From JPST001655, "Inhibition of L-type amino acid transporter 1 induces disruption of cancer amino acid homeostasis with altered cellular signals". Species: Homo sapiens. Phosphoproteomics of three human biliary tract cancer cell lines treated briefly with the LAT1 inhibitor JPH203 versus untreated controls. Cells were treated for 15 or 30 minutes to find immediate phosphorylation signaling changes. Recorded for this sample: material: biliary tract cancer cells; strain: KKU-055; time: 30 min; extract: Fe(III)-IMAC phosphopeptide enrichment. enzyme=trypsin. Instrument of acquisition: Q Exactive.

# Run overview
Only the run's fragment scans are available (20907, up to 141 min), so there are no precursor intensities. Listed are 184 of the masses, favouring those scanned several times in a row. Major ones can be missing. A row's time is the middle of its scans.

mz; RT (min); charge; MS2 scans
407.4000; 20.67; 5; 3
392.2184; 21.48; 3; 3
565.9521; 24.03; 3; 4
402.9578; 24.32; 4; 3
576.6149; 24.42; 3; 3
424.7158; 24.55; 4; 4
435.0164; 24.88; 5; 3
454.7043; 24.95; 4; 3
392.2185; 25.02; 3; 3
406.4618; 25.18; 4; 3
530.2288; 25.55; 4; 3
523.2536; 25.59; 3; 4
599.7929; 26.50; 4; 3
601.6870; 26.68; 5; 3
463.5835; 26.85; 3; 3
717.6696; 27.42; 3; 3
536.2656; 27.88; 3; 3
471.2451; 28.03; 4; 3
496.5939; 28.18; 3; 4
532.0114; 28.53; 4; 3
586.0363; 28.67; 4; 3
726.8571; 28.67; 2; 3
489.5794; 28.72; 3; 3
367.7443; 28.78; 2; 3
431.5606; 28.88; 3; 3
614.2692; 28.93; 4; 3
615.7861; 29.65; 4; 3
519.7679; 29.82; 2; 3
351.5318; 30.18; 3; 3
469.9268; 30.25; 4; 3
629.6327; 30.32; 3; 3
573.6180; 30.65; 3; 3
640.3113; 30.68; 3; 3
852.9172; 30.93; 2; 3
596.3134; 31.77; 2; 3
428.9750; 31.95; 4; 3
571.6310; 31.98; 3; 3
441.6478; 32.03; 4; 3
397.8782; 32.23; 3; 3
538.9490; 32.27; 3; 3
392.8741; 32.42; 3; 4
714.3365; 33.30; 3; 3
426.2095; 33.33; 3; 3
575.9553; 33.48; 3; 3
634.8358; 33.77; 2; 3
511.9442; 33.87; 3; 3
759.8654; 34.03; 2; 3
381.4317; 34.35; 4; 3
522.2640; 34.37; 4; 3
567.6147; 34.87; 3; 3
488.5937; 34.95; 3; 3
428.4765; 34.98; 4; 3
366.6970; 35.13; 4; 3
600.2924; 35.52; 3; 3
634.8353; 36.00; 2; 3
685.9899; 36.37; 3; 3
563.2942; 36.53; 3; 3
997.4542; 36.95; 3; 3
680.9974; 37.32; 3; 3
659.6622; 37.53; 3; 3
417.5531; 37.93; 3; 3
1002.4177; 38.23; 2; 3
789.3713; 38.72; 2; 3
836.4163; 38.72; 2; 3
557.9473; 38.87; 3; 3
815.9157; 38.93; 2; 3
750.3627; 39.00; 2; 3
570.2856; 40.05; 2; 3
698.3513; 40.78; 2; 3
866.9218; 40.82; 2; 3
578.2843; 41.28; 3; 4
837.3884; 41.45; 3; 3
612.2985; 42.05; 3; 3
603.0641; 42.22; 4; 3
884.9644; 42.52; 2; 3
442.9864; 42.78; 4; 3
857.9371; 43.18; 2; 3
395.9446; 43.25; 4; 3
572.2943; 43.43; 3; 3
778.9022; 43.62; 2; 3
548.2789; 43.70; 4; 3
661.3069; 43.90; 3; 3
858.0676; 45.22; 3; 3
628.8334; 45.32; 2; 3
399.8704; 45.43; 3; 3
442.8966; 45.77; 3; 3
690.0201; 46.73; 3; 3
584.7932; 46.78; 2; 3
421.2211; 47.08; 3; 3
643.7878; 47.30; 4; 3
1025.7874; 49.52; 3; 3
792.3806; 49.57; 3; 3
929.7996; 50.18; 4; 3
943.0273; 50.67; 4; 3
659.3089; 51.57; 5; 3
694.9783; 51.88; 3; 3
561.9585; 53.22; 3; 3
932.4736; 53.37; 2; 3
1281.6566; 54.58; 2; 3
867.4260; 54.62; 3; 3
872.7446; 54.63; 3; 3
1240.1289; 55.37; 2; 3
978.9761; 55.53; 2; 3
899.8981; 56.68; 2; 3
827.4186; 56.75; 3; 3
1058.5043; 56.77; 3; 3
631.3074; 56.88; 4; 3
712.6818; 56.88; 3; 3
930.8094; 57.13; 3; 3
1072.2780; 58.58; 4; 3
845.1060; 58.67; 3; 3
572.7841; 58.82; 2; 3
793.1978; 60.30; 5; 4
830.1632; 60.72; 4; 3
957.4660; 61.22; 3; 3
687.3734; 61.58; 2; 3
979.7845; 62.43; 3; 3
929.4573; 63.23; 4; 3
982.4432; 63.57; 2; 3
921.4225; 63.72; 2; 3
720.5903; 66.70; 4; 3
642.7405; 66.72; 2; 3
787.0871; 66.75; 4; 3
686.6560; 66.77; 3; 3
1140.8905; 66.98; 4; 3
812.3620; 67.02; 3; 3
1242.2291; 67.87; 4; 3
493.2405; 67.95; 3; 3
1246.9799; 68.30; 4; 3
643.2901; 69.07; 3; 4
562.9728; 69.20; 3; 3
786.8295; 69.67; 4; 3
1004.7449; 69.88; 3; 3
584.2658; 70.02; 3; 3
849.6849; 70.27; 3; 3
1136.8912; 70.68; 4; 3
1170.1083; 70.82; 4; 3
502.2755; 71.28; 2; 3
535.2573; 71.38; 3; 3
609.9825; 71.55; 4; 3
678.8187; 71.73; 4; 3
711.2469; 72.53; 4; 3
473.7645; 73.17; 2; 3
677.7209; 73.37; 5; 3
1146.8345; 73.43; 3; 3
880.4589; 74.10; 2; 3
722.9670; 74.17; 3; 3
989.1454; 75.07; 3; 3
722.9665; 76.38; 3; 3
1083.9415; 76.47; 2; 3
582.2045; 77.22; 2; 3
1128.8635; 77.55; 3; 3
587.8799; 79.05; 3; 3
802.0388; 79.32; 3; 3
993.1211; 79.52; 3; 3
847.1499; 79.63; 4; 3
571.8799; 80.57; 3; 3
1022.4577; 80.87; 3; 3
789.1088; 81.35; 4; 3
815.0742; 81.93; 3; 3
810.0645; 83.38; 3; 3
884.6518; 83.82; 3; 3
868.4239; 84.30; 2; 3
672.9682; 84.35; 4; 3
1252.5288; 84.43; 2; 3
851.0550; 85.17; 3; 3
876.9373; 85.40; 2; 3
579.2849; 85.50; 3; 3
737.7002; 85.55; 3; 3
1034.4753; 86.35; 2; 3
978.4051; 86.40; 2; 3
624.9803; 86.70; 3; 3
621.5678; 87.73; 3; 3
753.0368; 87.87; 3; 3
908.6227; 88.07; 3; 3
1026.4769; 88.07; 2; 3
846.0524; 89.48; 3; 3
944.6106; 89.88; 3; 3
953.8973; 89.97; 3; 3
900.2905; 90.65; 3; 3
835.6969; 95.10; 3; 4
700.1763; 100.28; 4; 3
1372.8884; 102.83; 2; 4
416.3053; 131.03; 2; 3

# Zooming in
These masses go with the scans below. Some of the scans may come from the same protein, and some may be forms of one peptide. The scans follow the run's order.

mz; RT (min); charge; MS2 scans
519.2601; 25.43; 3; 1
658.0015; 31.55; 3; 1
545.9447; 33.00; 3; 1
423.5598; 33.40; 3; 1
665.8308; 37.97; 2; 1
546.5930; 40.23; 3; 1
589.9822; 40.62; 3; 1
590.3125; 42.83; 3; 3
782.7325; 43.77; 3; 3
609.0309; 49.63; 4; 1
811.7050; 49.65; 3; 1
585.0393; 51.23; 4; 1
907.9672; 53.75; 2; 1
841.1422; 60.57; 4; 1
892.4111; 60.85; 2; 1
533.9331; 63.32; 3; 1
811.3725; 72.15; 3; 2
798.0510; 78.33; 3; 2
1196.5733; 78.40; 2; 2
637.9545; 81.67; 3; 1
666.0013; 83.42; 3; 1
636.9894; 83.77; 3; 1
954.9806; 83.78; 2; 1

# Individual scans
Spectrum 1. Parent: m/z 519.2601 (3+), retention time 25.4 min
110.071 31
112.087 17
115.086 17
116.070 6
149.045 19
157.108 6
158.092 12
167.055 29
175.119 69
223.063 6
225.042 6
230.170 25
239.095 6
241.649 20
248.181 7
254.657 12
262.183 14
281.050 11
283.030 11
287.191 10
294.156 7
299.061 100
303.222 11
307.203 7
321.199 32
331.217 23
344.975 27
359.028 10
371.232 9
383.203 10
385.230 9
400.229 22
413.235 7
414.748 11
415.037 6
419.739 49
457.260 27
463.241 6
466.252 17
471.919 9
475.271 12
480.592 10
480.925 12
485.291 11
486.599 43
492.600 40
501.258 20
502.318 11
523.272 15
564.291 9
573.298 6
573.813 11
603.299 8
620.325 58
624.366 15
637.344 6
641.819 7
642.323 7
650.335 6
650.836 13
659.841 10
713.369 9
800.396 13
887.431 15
Putative peptide: [TMT6plex]-TPGRQS[Phospho]PGPGHR
Posterior probability: 0.99
Other candidates: none
Marked peaks: Imm-H at 110.071 | Imm-R-NH3 at 112.087 | y1-H2O at 157.108 | y1-NH3 at 158.092 | y1 at 175.119 | whole tag at 230.170 | a1 at 303.222 | b4++ at 321.199 | b1 at 331.217 | b5++ at 385.230 | b6-H3PO4++ at 419.739 | y4 at 466.252 | b3 at 485.291 | prec-H3PO4+++ at 486.599 | y5 at 523.272 | y11-H3PO4++ at 564.291 | b10-H3PO4++ at 573.813 | y6-NH3 at 603.299 | y6 at 620.325 | b4-NH3 at 624.366

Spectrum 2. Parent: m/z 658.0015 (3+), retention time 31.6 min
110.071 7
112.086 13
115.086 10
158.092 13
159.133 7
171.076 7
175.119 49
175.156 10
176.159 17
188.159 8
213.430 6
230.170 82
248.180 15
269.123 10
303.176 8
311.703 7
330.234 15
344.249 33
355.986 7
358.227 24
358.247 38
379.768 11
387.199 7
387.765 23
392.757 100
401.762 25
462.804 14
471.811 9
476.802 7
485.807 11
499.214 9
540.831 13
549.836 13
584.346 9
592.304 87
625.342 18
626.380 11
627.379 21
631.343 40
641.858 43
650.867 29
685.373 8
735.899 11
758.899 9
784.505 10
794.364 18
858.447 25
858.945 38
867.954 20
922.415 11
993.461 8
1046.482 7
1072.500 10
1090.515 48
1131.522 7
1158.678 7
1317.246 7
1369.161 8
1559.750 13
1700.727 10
Putative peptide: [TMT6plex]-QK[TMT6plex]S[Phospho]PAQSDSTTQR
Posterior probability: 0.99
Other candidates: none
Marked peaks: Imm-R-NH3 at 112.086 | y1-NH3 at 158.092 | y1 at 175.119 | whole tag at 230.170 | y2 at 303.176 | a1 at 330.234 | b1 at 358.227 | b2++ at 358.247 | y3-NH3 at 387.199 | b3-H3PO4++ at 392.757 | b5-H3PO4++ at 476.802 | internal PAQSD at 499.214 | b6-H3PO4++ at 540.831 | b7-H3PO4++ at 584.346 | y5 at 592.304 | prec-H3PO4+++ at 625.342 | b8-H3PO4++ at 641.858 | b9-H3PO4++ at 685.373 | b10-H3PO4++ at 735.899 | y12-H3PO4++ at 758.899 | b3-H3PO4 at 784.505 | y7 at 794.364 | y8 at 922.415 | y9 at 993.461 | y10-H2O at 1072.500 | y10 at 1090.515

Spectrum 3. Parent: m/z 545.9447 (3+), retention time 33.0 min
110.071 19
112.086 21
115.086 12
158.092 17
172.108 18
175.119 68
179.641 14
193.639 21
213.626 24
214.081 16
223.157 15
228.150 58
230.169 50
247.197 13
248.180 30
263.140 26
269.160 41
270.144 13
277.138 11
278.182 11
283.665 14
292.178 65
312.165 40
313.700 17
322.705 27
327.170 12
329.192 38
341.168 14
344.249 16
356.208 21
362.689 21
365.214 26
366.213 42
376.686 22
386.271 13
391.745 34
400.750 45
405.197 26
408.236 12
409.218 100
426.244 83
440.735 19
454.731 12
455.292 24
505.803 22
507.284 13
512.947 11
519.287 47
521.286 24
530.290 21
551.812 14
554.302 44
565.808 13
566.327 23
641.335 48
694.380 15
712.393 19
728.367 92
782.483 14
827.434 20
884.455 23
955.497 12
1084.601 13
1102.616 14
Putative peptide: [TMT6plex]-RS[Phospho]QAGVSSGAPPGR
Posterior probability: 0.99
Other candidates: none
Marked peaks: Imm-R-NH3 at 112.086 | y1-NH3 at 158.092 | y1 at 175.119 | b1++ at 193.639 | y4++ at 213.626 | b2-H3PO4++ at 228.150 | whole tag at 230.169 | b2++ at 277.138 | b3-H3PO4++ at 292.178 | y3-NH3 at 312.165 | y3 at 329.192 | b3++ at 341.168 | b5-H3PO4++ at 356.208 | b4++ at 376.686 | b1 at 386.271 | b5++ at 405.197 | y4-H2O at 408.236 | y4-NH3 at 409.218 | y4 at 426.244 | b6++ at 454.731 | b2-H3PO4 at 455.292 | b9-H3PO4++ at 521.286 | y6 at 554.302 | y7 at 641.335 | y8 at 728.367 | y9 at 827.434 | y10 at 884.455 | y11 at 955.497

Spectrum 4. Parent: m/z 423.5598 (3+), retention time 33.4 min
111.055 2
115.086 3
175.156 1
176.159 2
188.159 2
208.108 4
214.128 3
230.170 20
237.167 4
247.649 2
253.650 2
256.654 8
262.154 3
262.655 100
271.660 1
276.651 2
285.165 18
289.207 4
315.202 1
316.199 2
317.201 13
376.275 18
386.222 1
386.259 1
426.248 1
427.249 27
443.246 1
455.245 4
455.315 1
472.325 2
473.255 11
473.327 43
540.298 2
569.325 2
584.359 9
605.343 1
Putative peptide: no peptide assigned

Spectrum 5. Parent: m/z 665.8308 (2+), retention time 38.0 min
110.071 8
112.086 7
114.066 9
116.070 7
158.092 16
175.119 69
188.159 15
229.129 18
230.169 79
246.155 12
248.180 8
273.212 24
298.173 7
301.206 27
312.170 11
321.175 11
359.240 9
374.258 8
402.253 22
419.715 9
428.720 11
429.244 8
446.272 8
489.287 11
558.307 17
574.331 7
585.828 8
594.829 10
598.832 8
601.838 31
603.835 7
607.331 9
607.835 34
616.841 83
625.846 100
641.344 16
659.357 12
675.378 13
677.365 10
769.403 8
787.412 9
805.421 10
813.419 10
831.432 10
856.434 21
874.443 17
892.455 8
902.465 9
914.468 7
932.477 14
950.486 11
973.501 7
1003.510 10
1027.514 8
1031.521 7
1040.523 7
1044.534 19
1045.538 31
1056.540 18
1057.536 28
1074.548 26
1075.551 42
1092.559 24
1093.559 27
Putative peptide: [TMT6plex]-ATSS[Phospho]TQSLAR
Posterior probability: 0.95
Other candidates: none
Marked peaks: Imm-R-NH3 at 112.086 | y1-NH3 at 158.092 | y1 at 175.119 | y2-NH3 at 229.129 | whole tag at 230.169 | y2 at 246.155 | a1 at 273.212 | b1 at 301.206 | y3 at 359.240 | a2 at 374.258 | b2 at 402.253 | y4-NH3 at 429.244 | y4 at 446.272 | b3 at 489.287 | b4-H3PO4 at 558.307 | y5 at 574.331 | prec-H3PO4++ at 616.841 | b5-H3PO4 at 659.357 | y6 at 675.378 | b6-H3PO4 at 787.412 | y8-H3PO4 at 831.432 | b7-H3PO4 at 874.443 | y9-H3PO4 at 932.477

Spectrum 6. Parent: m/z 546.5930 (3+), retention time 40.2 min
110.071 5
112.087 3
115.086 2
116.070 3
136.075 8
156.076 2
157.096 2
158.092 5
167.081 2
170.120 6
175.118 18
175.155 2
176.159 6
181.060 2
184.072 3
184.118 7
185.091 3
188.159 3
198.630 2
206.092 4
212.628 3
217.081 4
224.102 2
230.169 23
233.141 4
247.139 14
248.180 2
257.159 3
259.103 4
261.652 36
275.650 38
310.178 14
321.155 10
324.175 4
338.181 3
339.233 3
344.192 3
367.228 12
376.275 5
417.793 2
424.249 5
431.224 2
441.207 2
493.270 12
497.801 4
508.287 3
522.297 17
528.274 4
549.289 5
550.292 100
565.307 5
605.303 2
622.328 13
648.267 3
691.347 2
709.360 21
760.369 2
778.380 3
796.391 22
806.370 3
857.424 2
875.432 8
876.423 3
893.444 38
Putative peptide: [TMT6plex]-HGS[Phospho]GPPSSGGGLYR
Posterior probability: 0.99
Other candidates: none
Marked peaks: Imm-H at 110.071 | Imm-R-NH3 at 112.087 | Imm-Y at 136.075 | internal PS-CO at 157.096 | y1-NH3 at 158.092 | internal PS-H2O at 167.081 | y1 at 175.118 | b1++ at 184.118 | internal PS at 185.091 | b2++ at 212.628 | whole tag at 230.169 | b3-H3PO4++ at 247.139 | internal SGGG at 259.103 | b4-H3PO4++ at 275.650 | y2-NH3 at 321.155 | b5-H3PO4++ at 324.175 | y2 at 338.181 | a1 at 339.233 | b1 at 367.228 | b2 at 424.249 | b3-H3PO4 at 493.270 | y4 at 508.287 | b4-H3PO4 at 550.292 | y5 at 565.307 | y6-NH3 at 605.303 | y6 at 622.328 | b4 at 648.267 | y7-H2O at 691.347 | y7 at 709.360 | y8-H2O at 778.380 | y8 at 796.391 | y9-H2O at 875.432 | y9-NH3 at 876.423 | y9 at 893.444

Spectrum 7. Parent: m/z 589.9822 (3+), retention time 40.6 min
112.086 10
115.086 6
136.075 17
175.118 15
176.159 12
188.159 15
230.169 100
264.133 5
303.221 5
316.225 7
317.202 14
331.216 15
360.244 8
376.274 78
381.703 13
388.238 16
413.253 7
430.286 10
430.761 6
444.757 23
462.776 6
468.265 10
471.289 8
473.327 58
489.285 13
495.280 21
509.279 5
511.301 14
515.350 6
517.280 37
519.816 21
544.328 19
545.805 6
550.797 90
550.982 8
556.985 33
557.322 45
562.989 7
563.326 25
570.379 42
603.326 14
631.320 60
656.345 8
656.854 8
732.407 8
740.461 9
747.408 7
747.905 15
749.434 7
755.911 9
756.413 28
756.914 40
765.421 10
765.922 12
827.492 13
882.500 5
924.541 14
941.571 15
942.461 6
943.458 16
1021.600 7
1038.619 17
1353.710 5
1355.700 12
Putative peptide: [TMT6plex]-TVNSTRET[Phospho]PPK[TMT6plex]
Posterior probability: 0.99
Other candidates: none
Marked peaks: Imm-R-NH3 at 112.086 | whole tag at 230.169 | a1 at 303.221 | b1 at 331.216 | y1 at 376.274 | b2 at 430.286 | b6++ at 444.757 | y2 at 473.327 | b7++ at 509.279 | b3 at 544.328 | b8-H3PO4++ at 550.797 | prec-H3PO4+++ at 557.322 | y3 at 570.379 | b5 at 732.407

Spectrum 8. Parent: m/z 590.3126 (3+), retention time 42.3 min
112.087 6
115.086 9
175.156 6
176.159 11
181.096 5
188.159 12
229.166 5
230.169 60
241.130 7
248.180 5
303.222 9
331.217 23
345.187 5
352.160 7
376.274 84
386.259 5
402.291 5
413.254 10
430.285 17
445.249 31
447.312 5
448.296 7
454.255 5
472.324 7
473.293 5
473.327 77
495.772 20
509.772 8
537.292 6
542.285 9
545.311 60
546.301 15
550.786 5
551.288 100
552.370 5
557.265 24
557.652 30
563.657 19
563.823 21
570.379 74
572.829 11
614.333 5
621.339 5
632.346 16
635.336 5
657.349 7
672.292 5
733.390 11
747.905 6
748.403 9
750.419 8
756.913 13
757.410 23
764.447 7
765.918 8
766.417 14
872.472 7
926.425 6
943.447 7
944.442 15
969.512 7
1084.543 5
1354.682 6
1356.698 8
Against scan 7, this peptide measures about 0.99 Da heavier. Shared peaks include that scan's b1, b2, y1, y2 and y3. Shifted by that mass: scan 7's b3 to 545.311.
Putative peptide: [TMT6plex]-TVN[Deamidated]S[Phospho]TRETPPK[TMT6plex]
Posterior probability: 0.75
Other candidates: none of these 0.25
Marked peaks: Imm-R-NH3 at 112.087 | whole tag at 230.169 | a1 at 303.222 | b1 at 331.217 | y1 at 376.274 | a2 at 402.291 | b2 at 430.285 | y2 at 473.327 | b3 at 545.311 | b8-H3PO4++ at 551.288 | y3-H2O at 552.370 | prec-H3PO4+++ at 557.652 | y8-H3PO4++ at 563.823 | y3 at 570.379 | b4-H3PO4 at 614.333 | y9-H3PO4++ at 621.339

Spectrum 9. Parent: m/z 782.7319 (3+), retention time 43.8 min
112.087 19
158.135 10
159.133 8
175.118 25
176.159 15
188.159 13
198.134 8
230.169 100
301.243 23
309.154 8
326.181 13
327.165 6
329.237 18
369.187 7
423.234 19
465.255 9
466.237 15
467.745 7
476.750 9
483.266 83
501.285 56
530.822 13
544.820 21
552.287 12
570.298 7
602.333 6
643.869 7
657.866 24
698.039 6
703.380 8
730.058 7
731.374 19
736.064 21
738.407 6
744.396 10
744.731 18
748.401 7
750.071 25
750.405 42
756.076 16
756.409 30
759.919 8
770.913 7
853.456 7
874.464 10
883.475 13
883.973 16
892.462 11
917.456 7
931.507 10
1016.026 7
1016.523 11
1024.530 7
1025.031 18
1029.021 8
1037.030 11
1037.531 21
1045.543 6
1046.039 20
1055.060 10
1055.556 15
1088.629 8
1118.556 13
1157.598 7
Putative peptide: [TMT6plex]-VGDTEK[TMT6plex]PEPERS[Phospho]PPNR
Posterior probability: 0.99
Other candidates: none
Marked peaks: Imm-R-NH3 at 112.087 | y1 at 175.118 | whole tag at 230.169 | a1 at 301.243 | internal PPN at 309.154 | b1 at 329.237 | y3-NH3 at 369.187 | y4-H2O at 465.255 | y4-NH3 at 466.237 | y8-H3PO4++ at 467.745 | y4 at 483.266 | b3 at 501.285 | b6++ at 544.820 | y5-H3PO4 at 552.287 | b4 at 602.333 | b8++ at 657.866 | a5 at 703.380 | b5 at 731.374 | prec-H3PO4+++ at 750.071 | prec-H3PO4+++ 13C at 750.405 | b10++ at 770.913 | y13-H3PO4++ at 874.464 | b12-H3PO4++ at 883.475 | b12-H3PO4++ 13C at 883.973 | b6 at 1088.629

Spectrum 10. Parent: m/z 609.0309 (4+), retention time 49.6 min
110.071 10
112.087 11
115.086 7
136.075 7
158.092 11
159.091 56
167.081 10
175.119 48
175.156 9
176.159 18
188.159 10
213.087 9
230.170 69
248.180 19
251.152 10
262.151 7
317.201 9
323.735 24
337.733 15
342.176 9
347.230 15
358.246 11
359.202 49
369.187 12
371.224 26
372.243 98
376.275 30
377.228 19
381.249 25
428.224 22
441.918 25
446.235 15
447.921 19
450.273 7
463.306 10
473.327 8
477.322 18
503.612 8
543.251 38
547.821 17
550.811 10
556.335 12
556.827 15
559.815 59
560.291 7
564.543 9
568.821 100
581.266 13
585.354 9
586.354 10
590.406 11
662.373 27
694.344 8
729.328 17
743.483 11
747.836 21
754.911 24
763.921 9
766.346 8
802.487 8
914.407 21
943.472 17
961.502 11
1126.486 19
Putative peptide: [TMT6plex]-SK[TMT6plex]S[Phospho]PRDPDANWDS[Phospho]PSR
Posterior probability: 0.98
Other candidates: none
Marked peaks: Imm-R-NH3 at 112.087 | y1-NH3 at 158.092 | Imm-W at 159.091 | y1 at 175.119 | internal DP at 213.087 | whole tag at 230.170 | y2 at 262.151 | b1 at 317.201 | b2++ at 337.733 | y3-NH3 at 342.176 | y3 at 359.202 | internal PRD at 369.187 | b3-H3PO4++ at 372.243 | y4-H3PO4 at 428.224 | y5-H3PO4 at 543.251 | b6-H3PO4++ at 556.335 | internal PRDPD at 581.266 | b8-H3PO4++ at 662.373 | y6-H3PO4 at 729.328 | b3-H3PO4 at 743.483 | y13-H3PO4++ at 747.836 | b10-H3PO4++ at 754.911 | y8-H3PO4 at 914.407 | y10-H3PO4 at 1126.486

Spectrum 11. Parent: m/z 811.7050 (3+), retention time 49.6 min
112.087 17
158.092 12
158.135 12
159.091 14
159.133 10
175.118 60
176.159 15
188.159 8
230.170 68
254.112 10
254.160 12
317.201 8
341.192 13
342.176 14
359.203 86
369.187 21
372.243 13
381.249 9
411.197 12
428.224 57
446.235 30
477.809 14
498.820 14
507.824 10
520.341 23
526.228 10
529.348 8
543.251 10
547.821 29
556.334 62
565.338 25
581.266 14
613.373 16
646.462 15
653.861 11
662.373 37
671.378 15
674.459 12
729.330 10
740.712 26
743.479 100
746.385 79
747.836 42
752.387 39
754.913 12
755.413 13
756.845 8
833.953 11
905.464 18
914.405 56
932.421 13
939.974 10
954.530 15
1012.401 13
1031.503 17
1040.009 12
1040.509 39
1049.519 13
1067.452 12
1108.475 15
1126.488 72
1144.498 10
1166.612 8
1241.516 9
Same neutral mass as scan 10, at another charge and at about the same time. Recurring here: that scan's b1, y1 and y3.
Putative peptide: [TMT6plex]-SK[TMT6plex]S[Phospho]PRDPDANWDS[Phospho]PSR
Posterior probability: 0.99
Other candidates: none
Marked peaks: Imm-R-NH3 at 112.087 | y1-NH3 at 158.092 | Imm-W at 159.091 | y1 at 175.118 | whole tag at 230.170 | internal PR at 254.160 | b1 at 317.201 | y3-H2O at 341.192 | y3-NH3 at 342.176 | y3 at 359.203 | internal PRD at 369.187 | b3-H3PO4++ at 372.243 | y4-H3PO4 at 428.224 | b5-H3PO4++ at 498.820 | y5-H3PO4 at 543.251 | b6-H3PO4++ at 556.334 | internal PRDPD at 581.266 | a2 at 646.462 | b8-H3PO4++ at 662.373 | b2 at 674.459 | y6-H3PO4 at 729.330 | b3-H3PO4 at 743.479 | y13-H3PO4++ at 747.836 | b10-H3PO4++ at 754.913 | b10-H3PO4++ 13C at 755.413 | b12-H3PO4++ at 905.464 | y8-H3PO4 at 914.405 | y10-H3PO4 at 1126.488 | y11-H3PO4 at 1241.516

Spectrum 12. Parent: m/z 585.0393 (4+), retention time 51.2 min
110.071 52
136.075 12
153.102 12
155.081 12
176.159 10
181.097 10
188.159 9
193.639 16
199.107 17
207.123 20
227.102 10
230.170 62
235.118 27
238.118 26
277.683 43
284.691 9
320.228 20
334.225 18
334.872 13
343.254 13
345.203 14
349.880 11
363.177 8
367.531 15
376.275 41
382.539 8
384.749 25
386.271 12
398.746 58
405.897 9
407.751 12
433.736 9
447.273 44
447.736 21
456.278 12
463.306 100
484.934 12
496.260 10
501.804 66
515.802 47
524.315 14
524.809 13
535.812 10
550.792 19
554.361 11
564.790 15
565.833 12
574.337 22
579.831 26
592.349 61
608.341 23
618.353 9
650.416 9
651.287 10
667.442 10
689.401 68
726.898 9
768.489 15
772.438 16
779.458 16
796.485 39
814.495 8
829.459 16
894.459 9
Putative peptide: [TMT6plex]-RVS[Phospho]LEPHQGPGT[Phospho]PESK[TMT6plex]
Posterior probability: 0.99
Other candidates: none
Marked peaks: Imm-H at 110.071 | internal GP at 155.081 | b1++ at 193.639 | internal EP-CO at 199.107 | internal PH-CO at 207.123 | internal EP at 227.102 | whole tag at 230.170 | internal PH at 235.118 | b3-H3PO4++ at 277.683 | b4-H3PO4++ at 334.225 | y4++ at 345.203 | internal PHQ at 363.177 | y1 at 376.275 | b1 at 386.271 | b5-H3PO4++ at 398.746 | b6-H3PO4++ at 447.273 | b5++ at 447.736 | y2 at 463.306 | b6++ at 496.260 | b7-H3PO4++ at 515.802 | b3-H3PO4 at 554.361 | b7++ at 564.790 | y3-H2O at 574.337 | b8-H3PO4++ at 579.831 | y3 at 592.349 | b9-H3PO4++ at 608.341 | y15+++ at 651.287 | b4-H3PO4 at 667.442 | y4 at 689.401 | y5-H3PO4 at 772.438 | b5-H3PO4 at 796.485 | y6-H3PO4 at 829.459 | b5 at 894.459

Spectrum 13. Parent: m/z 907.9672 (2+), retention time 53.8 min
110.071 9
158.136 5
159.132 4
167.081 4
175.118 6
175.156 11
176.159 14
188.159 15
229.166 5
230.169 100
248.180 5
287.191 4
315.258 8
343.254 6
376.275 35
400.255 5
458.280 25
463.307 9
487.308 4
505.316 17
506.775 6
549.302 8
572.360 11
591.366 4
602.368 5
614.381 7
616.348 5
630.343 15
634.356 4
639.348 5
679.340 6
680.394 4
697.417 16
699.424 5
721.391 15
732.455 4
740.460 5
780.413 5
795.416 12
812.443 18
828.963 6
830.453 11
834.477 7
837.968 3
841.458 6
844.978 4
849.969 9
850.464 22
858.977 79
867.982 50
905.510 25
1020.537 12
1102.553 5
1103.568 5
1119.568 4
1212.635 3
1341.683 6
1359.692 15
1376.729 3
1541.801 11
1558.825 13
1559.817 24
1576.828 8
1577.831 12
Putative peptide: [TMT6plex]-IDRT[Phospho]DAISEEK[TMT6plex]
Posterior probability: 0.99
Other candidates: none
Marked peaks: whole tag at 230.169 | a1 at 315.258 | b1 at 343.254 | y1 at 376.275 | b2 at 458.280 | y2-H2O at 487.308 | y2 at 505.316 | b3 at 614.381 | y3-H2O at 616.348 | y9-H3PO4++ at 630.343 | y3 at 634.356 | b4-H3PO4 at 697.417 | y4 at 721.391 | b5-H3PO4 at 812.443 | y5 at 834.477 | prec-H3PO4++ at 858.977 | y6 at 905.510 | y7 at 1020.537 | y8-H3PO4 at 1103.568 | b9-H3PO4 at 1212.635 | b10-H3PO4 at 1341.683

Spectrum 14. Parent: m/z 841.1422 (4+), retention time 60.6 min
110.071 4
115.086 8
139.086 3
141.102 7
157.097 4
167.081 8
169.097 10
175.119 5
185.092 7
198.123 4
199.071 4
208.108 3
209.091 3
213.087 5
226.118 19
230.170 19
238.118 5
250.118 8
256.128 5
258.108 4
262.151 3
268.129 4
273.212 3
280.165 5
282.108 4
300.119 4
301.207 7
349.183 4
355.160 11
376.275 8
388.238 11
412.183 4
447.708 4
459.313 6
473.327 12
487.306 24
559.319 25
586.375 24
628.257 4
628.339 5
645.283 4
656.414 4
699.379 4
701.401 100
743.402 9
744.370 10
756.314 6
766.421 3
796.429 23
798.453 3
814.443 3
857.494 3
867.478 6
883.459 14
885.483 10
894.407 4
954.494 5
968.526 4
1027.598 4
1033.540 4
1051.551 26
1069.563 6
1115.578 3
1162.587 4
Putative peptide: [TMT6plex]-ASVVDPSTESSPAPQEGSEQPASPAS[Phospho]PLSSR
Posterior probability: 0.99
Other candidates: none
Marked peaks: internal PA-CO at 141.102 | internal PS-CO at 157.097 | internal PS-H2O at 167.081 | internal PA at 169.097 | y1 at 175.119 | internal PS at 185.092 | internal PQ-CO at 198.123 | internal DP at 213.087 | internal PQ at 226.118 | whole tag at 230.170 | internal SPA-H2O at 238.118 | internal SPA at 256.128 | internal QE at 258.108 | y2 at 262.151 | a1 at 273.212 | y5++ at 280.165 | internal DPS-H2O at 282.108 | internal DPS at 300.119 | b1 at 301.207 | y3 at 349.183 | internal PQE at 355.160 | b2 at 388.238 | internal PQEG at 412.183 | y8++ at 447.708 | a3 at 459.313 | b3 at 487.306 | y5 at 559.319 | b4 at 586.375 | internal PQEGSE at 628.257 | y6-H3PO4 at 628.339 | y7-H3PO4 at 699.379 | b5 at 701.401 | y8-H3PO4 at 796.429 | b6 at 798.453 | a7 at 857.494 | b7-H2O at 867.478 | y9-H3PO4 at 883.459 | b7 at 885.483 | y8 at 894.407 | y10-H3PO4 at 954.494 | b8-H2O at 968.526 | y11-H3PO4 at 1051.551 | b9 at 1115.578

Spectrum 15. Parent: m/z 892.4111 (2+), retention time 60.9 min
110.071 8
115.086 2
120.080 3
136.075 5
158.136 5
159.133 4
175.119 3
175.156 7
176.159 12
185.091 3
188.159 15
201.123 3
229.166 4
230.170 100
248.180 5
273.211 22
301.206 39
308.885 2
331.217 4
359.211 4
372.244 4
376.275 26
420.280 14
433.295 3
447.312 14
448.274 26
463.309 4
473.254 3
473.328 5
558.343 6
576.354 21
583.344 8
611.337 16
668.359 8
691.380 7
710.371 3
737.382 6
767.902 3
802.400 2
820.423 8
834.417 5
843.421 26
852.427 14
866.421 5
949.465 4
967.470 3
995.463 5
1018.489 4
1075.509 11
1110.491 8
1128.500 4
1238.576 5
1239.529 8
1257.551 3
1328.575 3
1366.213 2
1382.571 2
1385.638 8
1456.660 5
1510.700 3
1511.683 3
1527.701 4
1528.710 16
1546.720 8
Putative peptide: [TMT6plex]-AFYGS[Phospho]EEDEAK[TMT6plex]
Posterior probability: 0.99
Other candidates: none
Marked peaks: Imm-F at 120.080 | Imm-Y at 136.075 | whole tag at 230.170 | a1 at 273.211 | b1 at 301.206 | y1 at 376.275 | a2 at 420.280 | y2 at 447.312 | b2 at 448.274 | y3-H2O at 558.343 | y3 at 576.354 | a3 at 583.344 | b3 at 611.337 | b4 at 668.359 | y4 at 691.380 | b5-H3PO4 at 737.382 | y5 at 820.423 | prec-H3PO4++ at 843.421 | b6-H3PO4 at 866.421 | y6 at 949.465 | b7-H3PO4 at 995.463 | y7-H3PO4 at 1018.489 | y8-H3PO4 at 1075.509 | b8-H3PO4 at 1110.491 | y9-H3PO4 at 1238.576 | b9-H3PO4 at 1239.529 | y10-H3PO4 at 1385.638

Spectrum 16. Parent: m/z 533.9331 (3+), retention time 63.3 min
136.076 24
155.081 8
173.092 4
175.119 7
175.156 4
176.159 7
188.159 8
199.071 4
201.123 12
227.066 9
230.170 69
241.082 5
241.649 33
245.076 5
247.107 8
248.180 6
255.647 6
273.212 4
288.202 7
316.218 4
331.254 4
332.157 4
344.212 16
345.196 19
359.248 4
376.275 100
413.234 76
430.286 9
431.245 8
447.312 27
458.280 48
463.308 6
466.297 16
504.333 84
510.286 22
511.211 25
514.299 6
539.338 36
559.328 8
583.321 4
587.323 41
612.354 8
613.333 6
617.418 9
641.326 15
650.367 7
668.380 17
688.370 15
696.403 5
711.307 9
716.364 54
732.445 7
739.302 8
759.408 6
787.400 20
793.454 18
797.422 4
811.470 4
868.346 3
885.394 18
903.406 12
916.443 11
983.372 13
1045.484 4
Putative peptide: [TMT6plex]-NS[Phospho]PMEDLGAK[TMT6plex]
Posterior probability: 0.99
Other candidates: none
Marked peaks: internal ED-H2O at 227.066 | whole tag at 230.170 | internal ED at 245.076 | a1 at 316.218 | b1 at 344.212 | y1-NH3 at 359.248 | y1 at 376.275 | b2-H3PO4 at 413.234 | y2-NH3 at 430.286 | y6++ at 431.245 | y2 at 447.312 | y3 at 504.333 | b3-H3PO4 at 510.286 | b2 at 511.211 | y4 at 617.418 | b4-H3PO4 at 641.326 | a4 at 711.307 | y5 at 732.445 | b4 at 739.302 | b5 at 868.346 | b6-H3PO4 at 885.394 | b6 at 983.372

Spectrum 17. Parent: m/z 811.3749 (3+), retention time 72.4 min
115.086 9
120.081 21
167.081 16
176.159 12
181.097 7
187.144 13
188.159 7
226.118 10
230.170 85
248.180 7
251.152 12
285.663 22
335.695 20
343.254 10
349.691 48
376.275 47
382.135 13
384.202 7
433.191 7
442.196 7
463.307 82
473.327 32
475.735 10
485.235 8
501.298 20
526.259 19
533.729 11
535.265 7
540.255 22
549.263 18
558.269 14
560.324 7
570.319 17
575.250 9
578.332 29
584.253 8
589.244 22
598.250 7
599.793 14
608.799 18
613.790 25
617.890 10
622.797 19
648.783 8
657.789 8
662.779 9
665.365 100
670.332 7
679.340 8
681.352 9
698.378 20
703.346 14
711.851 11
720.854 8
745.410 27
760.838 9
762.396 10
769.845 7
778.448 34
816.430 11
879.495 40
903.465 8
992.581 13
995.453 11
Putative peptide: [TMT6plex]-RDS[Phospho]QS[Phospho]SNEFLTISDSK[TMT6plex]
Posterior probability: 0.55
Other candidates: [TMT6plex]-RDS[Phospho]QSS[Phospho]NEFLTISDSK[TMT6plex] 0.40
Localization is not certain.
Marked peaks (best match): Imm-F at 120.081 | whole tag at 230.170 | b2++ at 251.152 | b3-H3PO4++ at 285.663 | b4-H3PO4++ at 349.691 | y1 at 376.275 | b5-H3PO4++ at 433.191 | y2 at 463.307 | b2 at 501.298 | b7-H3PO4++ at 533.729 | y3-H2O at 560.324 | y3 at 578.332 | b8-H3PO4++ at 598.250 | y4 at 665.365 | b4-H3PO4 at 698.378 | y5 at 778.448 | y6 at 879.495 | y7 at 992.581

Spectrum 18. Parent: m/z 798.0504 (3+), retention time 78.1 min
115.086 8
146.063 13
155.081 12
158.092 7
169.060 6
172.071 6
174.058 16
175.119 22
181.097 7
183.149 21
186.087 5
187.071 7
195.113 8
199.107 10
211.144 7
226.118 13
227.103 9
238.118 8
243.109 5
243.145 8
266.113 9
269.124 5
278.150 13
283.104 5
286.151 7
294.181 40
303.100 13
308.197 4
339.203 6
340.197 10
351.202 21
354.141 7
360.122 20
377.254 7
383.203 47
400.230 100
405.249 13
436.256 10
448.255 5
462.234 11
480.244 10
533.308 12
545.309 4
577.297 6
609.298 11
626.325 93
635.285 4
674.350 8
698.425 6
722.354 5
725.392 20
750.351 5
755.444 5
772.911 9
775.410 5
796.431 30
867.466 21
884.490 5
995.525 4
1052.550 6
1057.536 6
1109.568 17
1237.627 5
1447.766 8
Putative peptide: [Acetyl]-MEGPLT[Phospho]PPPLQGGGAAAVPEPGAR
Posterior probability: 0.99
Other candidates: none
Marked peaks: a1 at 146.063 | internal GP at 155.081 | y1-NH3 at 158.092 | internal EG-H2O at 169.060 | internal GGG at 172.071 | b1 at 174.058 | y1 at 175.119 | internal PL-CO at 183.149 | internal QG at 186.087 | internal EG at 187.071 | internal PP at 195.113 | internal PE-CO at 199.107 | internal PL at 211.144 | internal PGA at 226.118 | internal PE at 227.103 | internal QGG at 243.109 | y3-NH3 at 286.151 | b2 at 303.100 | internal PPL at 308.197 | internal PLQ at 339.203 | b3 at 360.122 | y4-NH3 at 383.203 | y4 at 400.230 | internal PPPL at 405.249 | internal PPLQ at 436.256 | internal PPPLQ at 533.308 | y6-NH3 at 609.298 | y6 at 626.325 | y7 at 725.392 | b7-H3PO4 at 750.351 | y17++ at 772.911 | y8 at 796.431 | y9 at 867.466 | y11 at 995.525 | y12 at 1052.550 | b10-H3PO4 at 1057.536 | y13 at 1109.568 | y14 at 1237.627 | y16 at 1447.766

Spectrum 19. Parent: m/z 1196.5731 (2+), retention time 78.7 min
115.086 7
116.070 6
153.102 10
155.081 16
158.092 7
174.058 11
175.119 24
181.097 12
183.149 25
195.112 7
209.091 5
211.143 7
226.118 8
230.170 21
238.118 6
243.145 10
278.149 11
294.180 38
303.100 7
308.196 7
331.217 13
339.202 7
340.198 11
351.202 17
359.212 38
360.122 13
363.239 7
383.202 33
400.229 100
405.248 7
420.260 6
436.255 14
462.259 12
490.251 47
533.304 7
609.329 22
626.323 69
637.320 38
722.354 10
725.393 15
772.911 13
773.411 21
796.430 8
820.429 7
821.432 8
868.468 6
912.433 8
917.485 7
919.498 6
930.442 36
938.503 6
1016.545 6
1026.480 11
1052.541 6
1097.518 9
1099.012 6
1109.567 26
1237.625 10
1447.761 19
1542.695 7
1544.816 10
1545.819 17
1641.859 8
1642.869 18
The same neutral mass as scan 18, in a different charge state. The peaks in common include scan 18's y6, y7, y8, y12, y13, y14, y16 and y17++.
Putative peptide: [Acetyl]-MEGPLT[Phospho]PPPLQGGGAAAVPEPGAR
Posterior probability: 0.99
Other candidates: none
Marked peaks: y1-NH3 at 158.092 | b1 at 174.058 | y1 at 175.119 | internal PGA at 226.118 | b2 at 303.100 | internal PPL at 308.196 | internal PLQ at 339.202 | b3 at 360.122 | y4-NH3 at 383.202 | y4 at 400.229 | internal PPPL at 405.248 | internal PPLQ at 436.255 | internal PPPLQ at 533.304 | y6 at 626.323 | y7 at 725.393 | y17++ at 772.911 | y17++ 13C at 773.411 | y8 at 796.430 | y18++ at 821.432 | y20-H3PO4++ at 919.498 | y10 at 938.503 | y12 at 1052.541 | y13 at 1109.567 | y14 at 1237.625 | y16 at 1447.761 | y17 at 1544.816 | y17 13C at 1545.819 | y18 at 1641.859

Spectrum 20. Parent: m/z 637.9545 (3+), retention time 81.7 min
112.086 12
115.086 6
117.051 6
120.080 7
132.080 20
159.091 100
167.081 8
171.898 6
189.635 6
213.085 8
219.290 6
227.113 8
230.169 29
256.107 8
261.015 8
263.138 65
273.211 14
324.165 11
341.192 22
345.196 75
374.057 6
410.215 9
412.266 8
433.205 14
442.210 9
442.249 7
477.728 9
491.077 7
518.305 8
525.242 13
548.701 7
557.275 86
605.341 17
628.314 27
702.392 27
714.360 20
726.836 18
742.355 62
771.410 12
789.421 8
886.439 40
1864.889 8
Putative peptide: [TMT6plex]-DPDANWDS[Phospho]PSRVPF
Posterior probability: 0.99
Other candidates: none
Marked peaks: Imm-R-NH3 at 112.086 | Imm-F at 120.080 | Imm-W at 159.091 | internal PD at 213.085 | whole tag at 230.169 | y2 at 263.138 | internal PSR at 341.192 | b1 at 345.196 | b2 at 442.249 | y4 at 518.305 | b3 at 557.275 | y5 at 605.341 | b4 at 628.314 | y6 at 702.392 | a5 at 714.360 | b11-H3PO4++ at 726.836 | b5 at 742.355 | y7-H3PO4 at 771.410 | y8-H3PO4 at 886.439

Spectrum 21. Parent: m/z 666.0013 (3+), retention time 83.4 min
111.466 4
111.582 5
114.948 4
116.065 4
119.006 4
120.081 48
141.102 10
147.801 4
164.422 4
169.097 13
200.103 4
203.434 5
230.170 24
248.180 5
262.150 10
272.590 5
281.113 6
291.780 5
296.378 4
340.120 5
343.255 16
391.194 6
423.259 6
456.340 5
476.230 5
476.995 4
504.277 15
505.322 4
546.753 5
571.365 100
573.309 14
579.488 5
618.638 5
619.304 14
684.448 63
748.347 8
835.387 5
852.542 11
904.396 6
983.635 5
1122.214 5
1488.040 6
Putative peptide: [TMT6plex]-LLDLPAAAS[Phospho]SEDIERS
Posterior probability: 0.85
Other candidates: [TMT6plex]-LLDLPAAASS[Phospho]EDIERS 0.15
Localization is not certain.
Marked peaks (best match): internal PA-CO at 141.102 | internal PA at 169.097 | whole tag at 230.170 | y2 at 262.150 | b1 at 343.255 | y3 at 391.194 | b2 at 456.340 | y4 at 504.277 | b3 at 571.365 | y5 at 619.304 | b4 at 684.448 | y6 at 748.347 | y7 at 835.387 | b6 at 852.542 | y8-H3PO4 at 904.396

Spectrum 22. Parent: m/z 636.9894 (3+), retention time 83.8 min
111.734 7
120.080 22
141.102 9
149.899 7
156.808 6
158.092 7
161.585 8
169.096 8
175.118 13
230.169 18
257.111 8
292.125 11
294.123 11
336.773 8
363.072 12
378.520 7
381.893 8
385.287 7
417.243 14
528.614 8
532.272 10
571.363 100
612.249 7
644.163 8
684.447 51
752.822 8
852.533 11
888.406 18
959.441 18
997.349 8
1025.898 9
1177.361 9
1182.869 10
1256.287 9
Against scan 21, this peptide measures about 87.04 Da lighter. Shared peaks include scan 21's b3, b4 and b6. Shifted by that mass: that scan's y2 to 175.118 (y1 here), y4 to 417.243 (y3 here), y5 to 532.272 (y4 here).
Putative peptide: [TMT6plex]-LLDLPAAASS[Phospho]EDIER
Posterior probability: 0.50
Other candidates: [TMT6plex]-LLDLPAAAS[Phospho]SEDIER 0.45
Localization is not certain.
Marked peaks (best match): internal PA-CO at 141.102 | y1-NH3 at 158.092 | internal PA at 169.096 | y1 at 175.118 | whole tag at 230.169 | y3 at 417.243 | y4 at 532.272 | b3 at 571.363 | b4 at 684.447 | b6 at 852.533 | y8-H3PO4 at 888.406 | y9-H3PO4 at 959.441

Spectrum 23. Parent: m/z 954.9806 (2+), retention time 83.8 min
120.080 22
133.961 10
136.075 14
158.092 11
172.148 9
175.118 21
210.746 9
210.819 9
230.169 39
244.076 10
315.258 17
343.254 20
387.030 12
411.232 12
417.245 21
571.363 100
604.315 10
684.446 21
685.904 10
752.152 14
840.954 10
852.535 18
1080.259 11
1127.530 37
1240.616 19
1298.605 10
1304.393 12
Putative peptide: [TMT6plex]-LLDLPAAAS[Phospho]SEDIER
Posterior probability: 0.45
Other candidates: [TMT6plex]-LLDLPAAASS[Phospho]EDIER 0.45
Localization is not certain.
Marked peaks (best match): y1-NH3 at 158.092 | y1 at 175.118 | whole tag at 230.169 | a1 at 315.258 | b1 at 343.254 | y3 at 417.245 | b3 at 571.363 | b4 at 684.446 | b6 at 852.535 | y11-H3PO4 at 1127.530 | y12-H3PO4 at 1240.616

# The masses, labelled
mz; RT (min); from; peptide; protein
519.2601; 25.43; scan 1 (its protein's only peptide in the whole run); [TMT6plex]-TPGRQS[Phospho]PGPGHR; AXIN1 (rests on one peptide)
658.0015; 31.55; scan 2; [TMT6plex]-QK[TMT6plex]S[Phospho]PAQSDSTTQR; AFF4
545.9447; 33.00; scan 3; [TMT6plex]-RS[Phospho]QAGVSSGAPPGR; NUMA1
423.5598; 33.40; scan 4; not assigned; -
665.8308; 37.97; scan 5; [TMT6plex]-ATSS[Phospho]TQSLAR; NUMA1
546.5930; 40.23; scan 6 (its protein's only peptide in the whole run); [TMT6plex]-HGS[Phospho]GPPSSGGGLYR; CBX8 (rests on one peptide)
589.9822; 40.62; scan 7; [TMT6plex]-TVNSTRET[Phospho]PPK[TMT6plex]; HP1BP3
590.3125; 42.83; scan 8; [TMT6plex]-TVN[Deamidated]S[Phospho]TRETPPK[TMT6plex] (uncertain); HP1BP3, if the peptide is right
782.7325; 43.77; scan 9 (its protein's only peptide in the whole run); [TMT6plex]-VGDTEK[TMT6plex]PEPERS[Phospho]PPNR; C9orf78 (rests on one peptide)
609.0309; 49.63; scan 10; [TMT6plex]-SK[TMT6plex]S[Phospho]PRDPDANWDS[Phospho]PSR; AFF4
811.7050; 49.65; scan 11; [TMT6plex]-SK[TMT6plex]S[Phospho]PRDPDANWDS[Phospho]PSR; AFF4
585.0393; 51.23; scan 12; [TMT6plex]-RVS[Phospho]LEPHQGPGT[Phospho]PESK[TMT6plex]; NUMA1
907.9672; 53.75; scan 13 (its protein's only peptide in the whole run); [TMT6plex]-IDRT[Phospho]DAISEEK[TMT6plex]; SAR1A (rests on one peptide)
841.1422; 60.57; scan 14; [TMT6plex]-ASVVDPSTESSPAPQEGSEQPASPAS[Phospho]PLSSR; TBC1D9B
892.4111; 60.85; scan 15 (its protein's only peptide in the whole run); [TMT6plex]-AFYGS[Phospho]EEDEAK[TMT6plex]; AP3B2 (rests on one peptide)
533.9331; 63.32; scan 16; [TMT6plex]-NS[Phospho]PMEDLGAK[TMT6plex]; TBC1D9B
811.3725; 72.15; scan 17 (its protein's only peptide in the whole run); [TMT6plex]-RDS[Phospho]QS[Phospho]SNEFLTISDSK[TMT6plex] (site uncertain); BMP2K (rests on one peptide)
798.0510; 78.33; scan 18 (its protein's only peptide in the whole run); [Acetyl]-MEGPLT[Phospho]PPPLQGGGAAAVPEPGAR; IMPDH1 (or a close relative) (rests on one peptide)
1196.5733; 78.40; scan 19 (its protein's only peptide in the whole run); [Acetyl]-MEGPLT[Phospho]PPPLQGGGAAAVPEPGAR; IMPDH1 (or a close relative) (rests on one peptide)
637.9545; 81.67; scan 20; [TMT6plex]-DPDANWDS[Phospho]PSRVPF; AFF4
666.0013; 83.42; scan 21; [TMT6plex]-LLDLPAAAS[Phospho]SEDIERS (site uncertain); GAL
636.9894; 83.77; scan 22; [TMT6plex]-LLDLPAAASS[Phospho]EDIER (site uncertain); GAL
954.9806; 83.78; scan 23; [TMT6plex]-LLDLPAAAS[Phospho]SEDIER (site uncertain); GAL

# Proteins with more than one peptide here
- Scans 2, 10, 11 and 20: 3 peptides of AF4/FMR2 family member 4 (AFF4, Q9UHB7). These scans cover residues 210-228 and 547-559 of its 1163 residues.
- Scans 3, 5 and 12: 3 peptides of Nuclear mitotic apparatus protein 1 (NUMA1, Q14980). These scans cover residues 1850-1859, 1886-1899 and 1989-2004 of its 2115 residues.
- Scans 14 and 16: 2 peptides of TBC1 domain family member 9B (TBC1D9B, Q66K14). These scans cover residues 410-440 and 462-471 of its 1250 residues.
- Scans 21, 22 and 23: 2 peptides of Galanin peptides (GAL, P22466). These scans cover residues 108-123 of its 123 residues.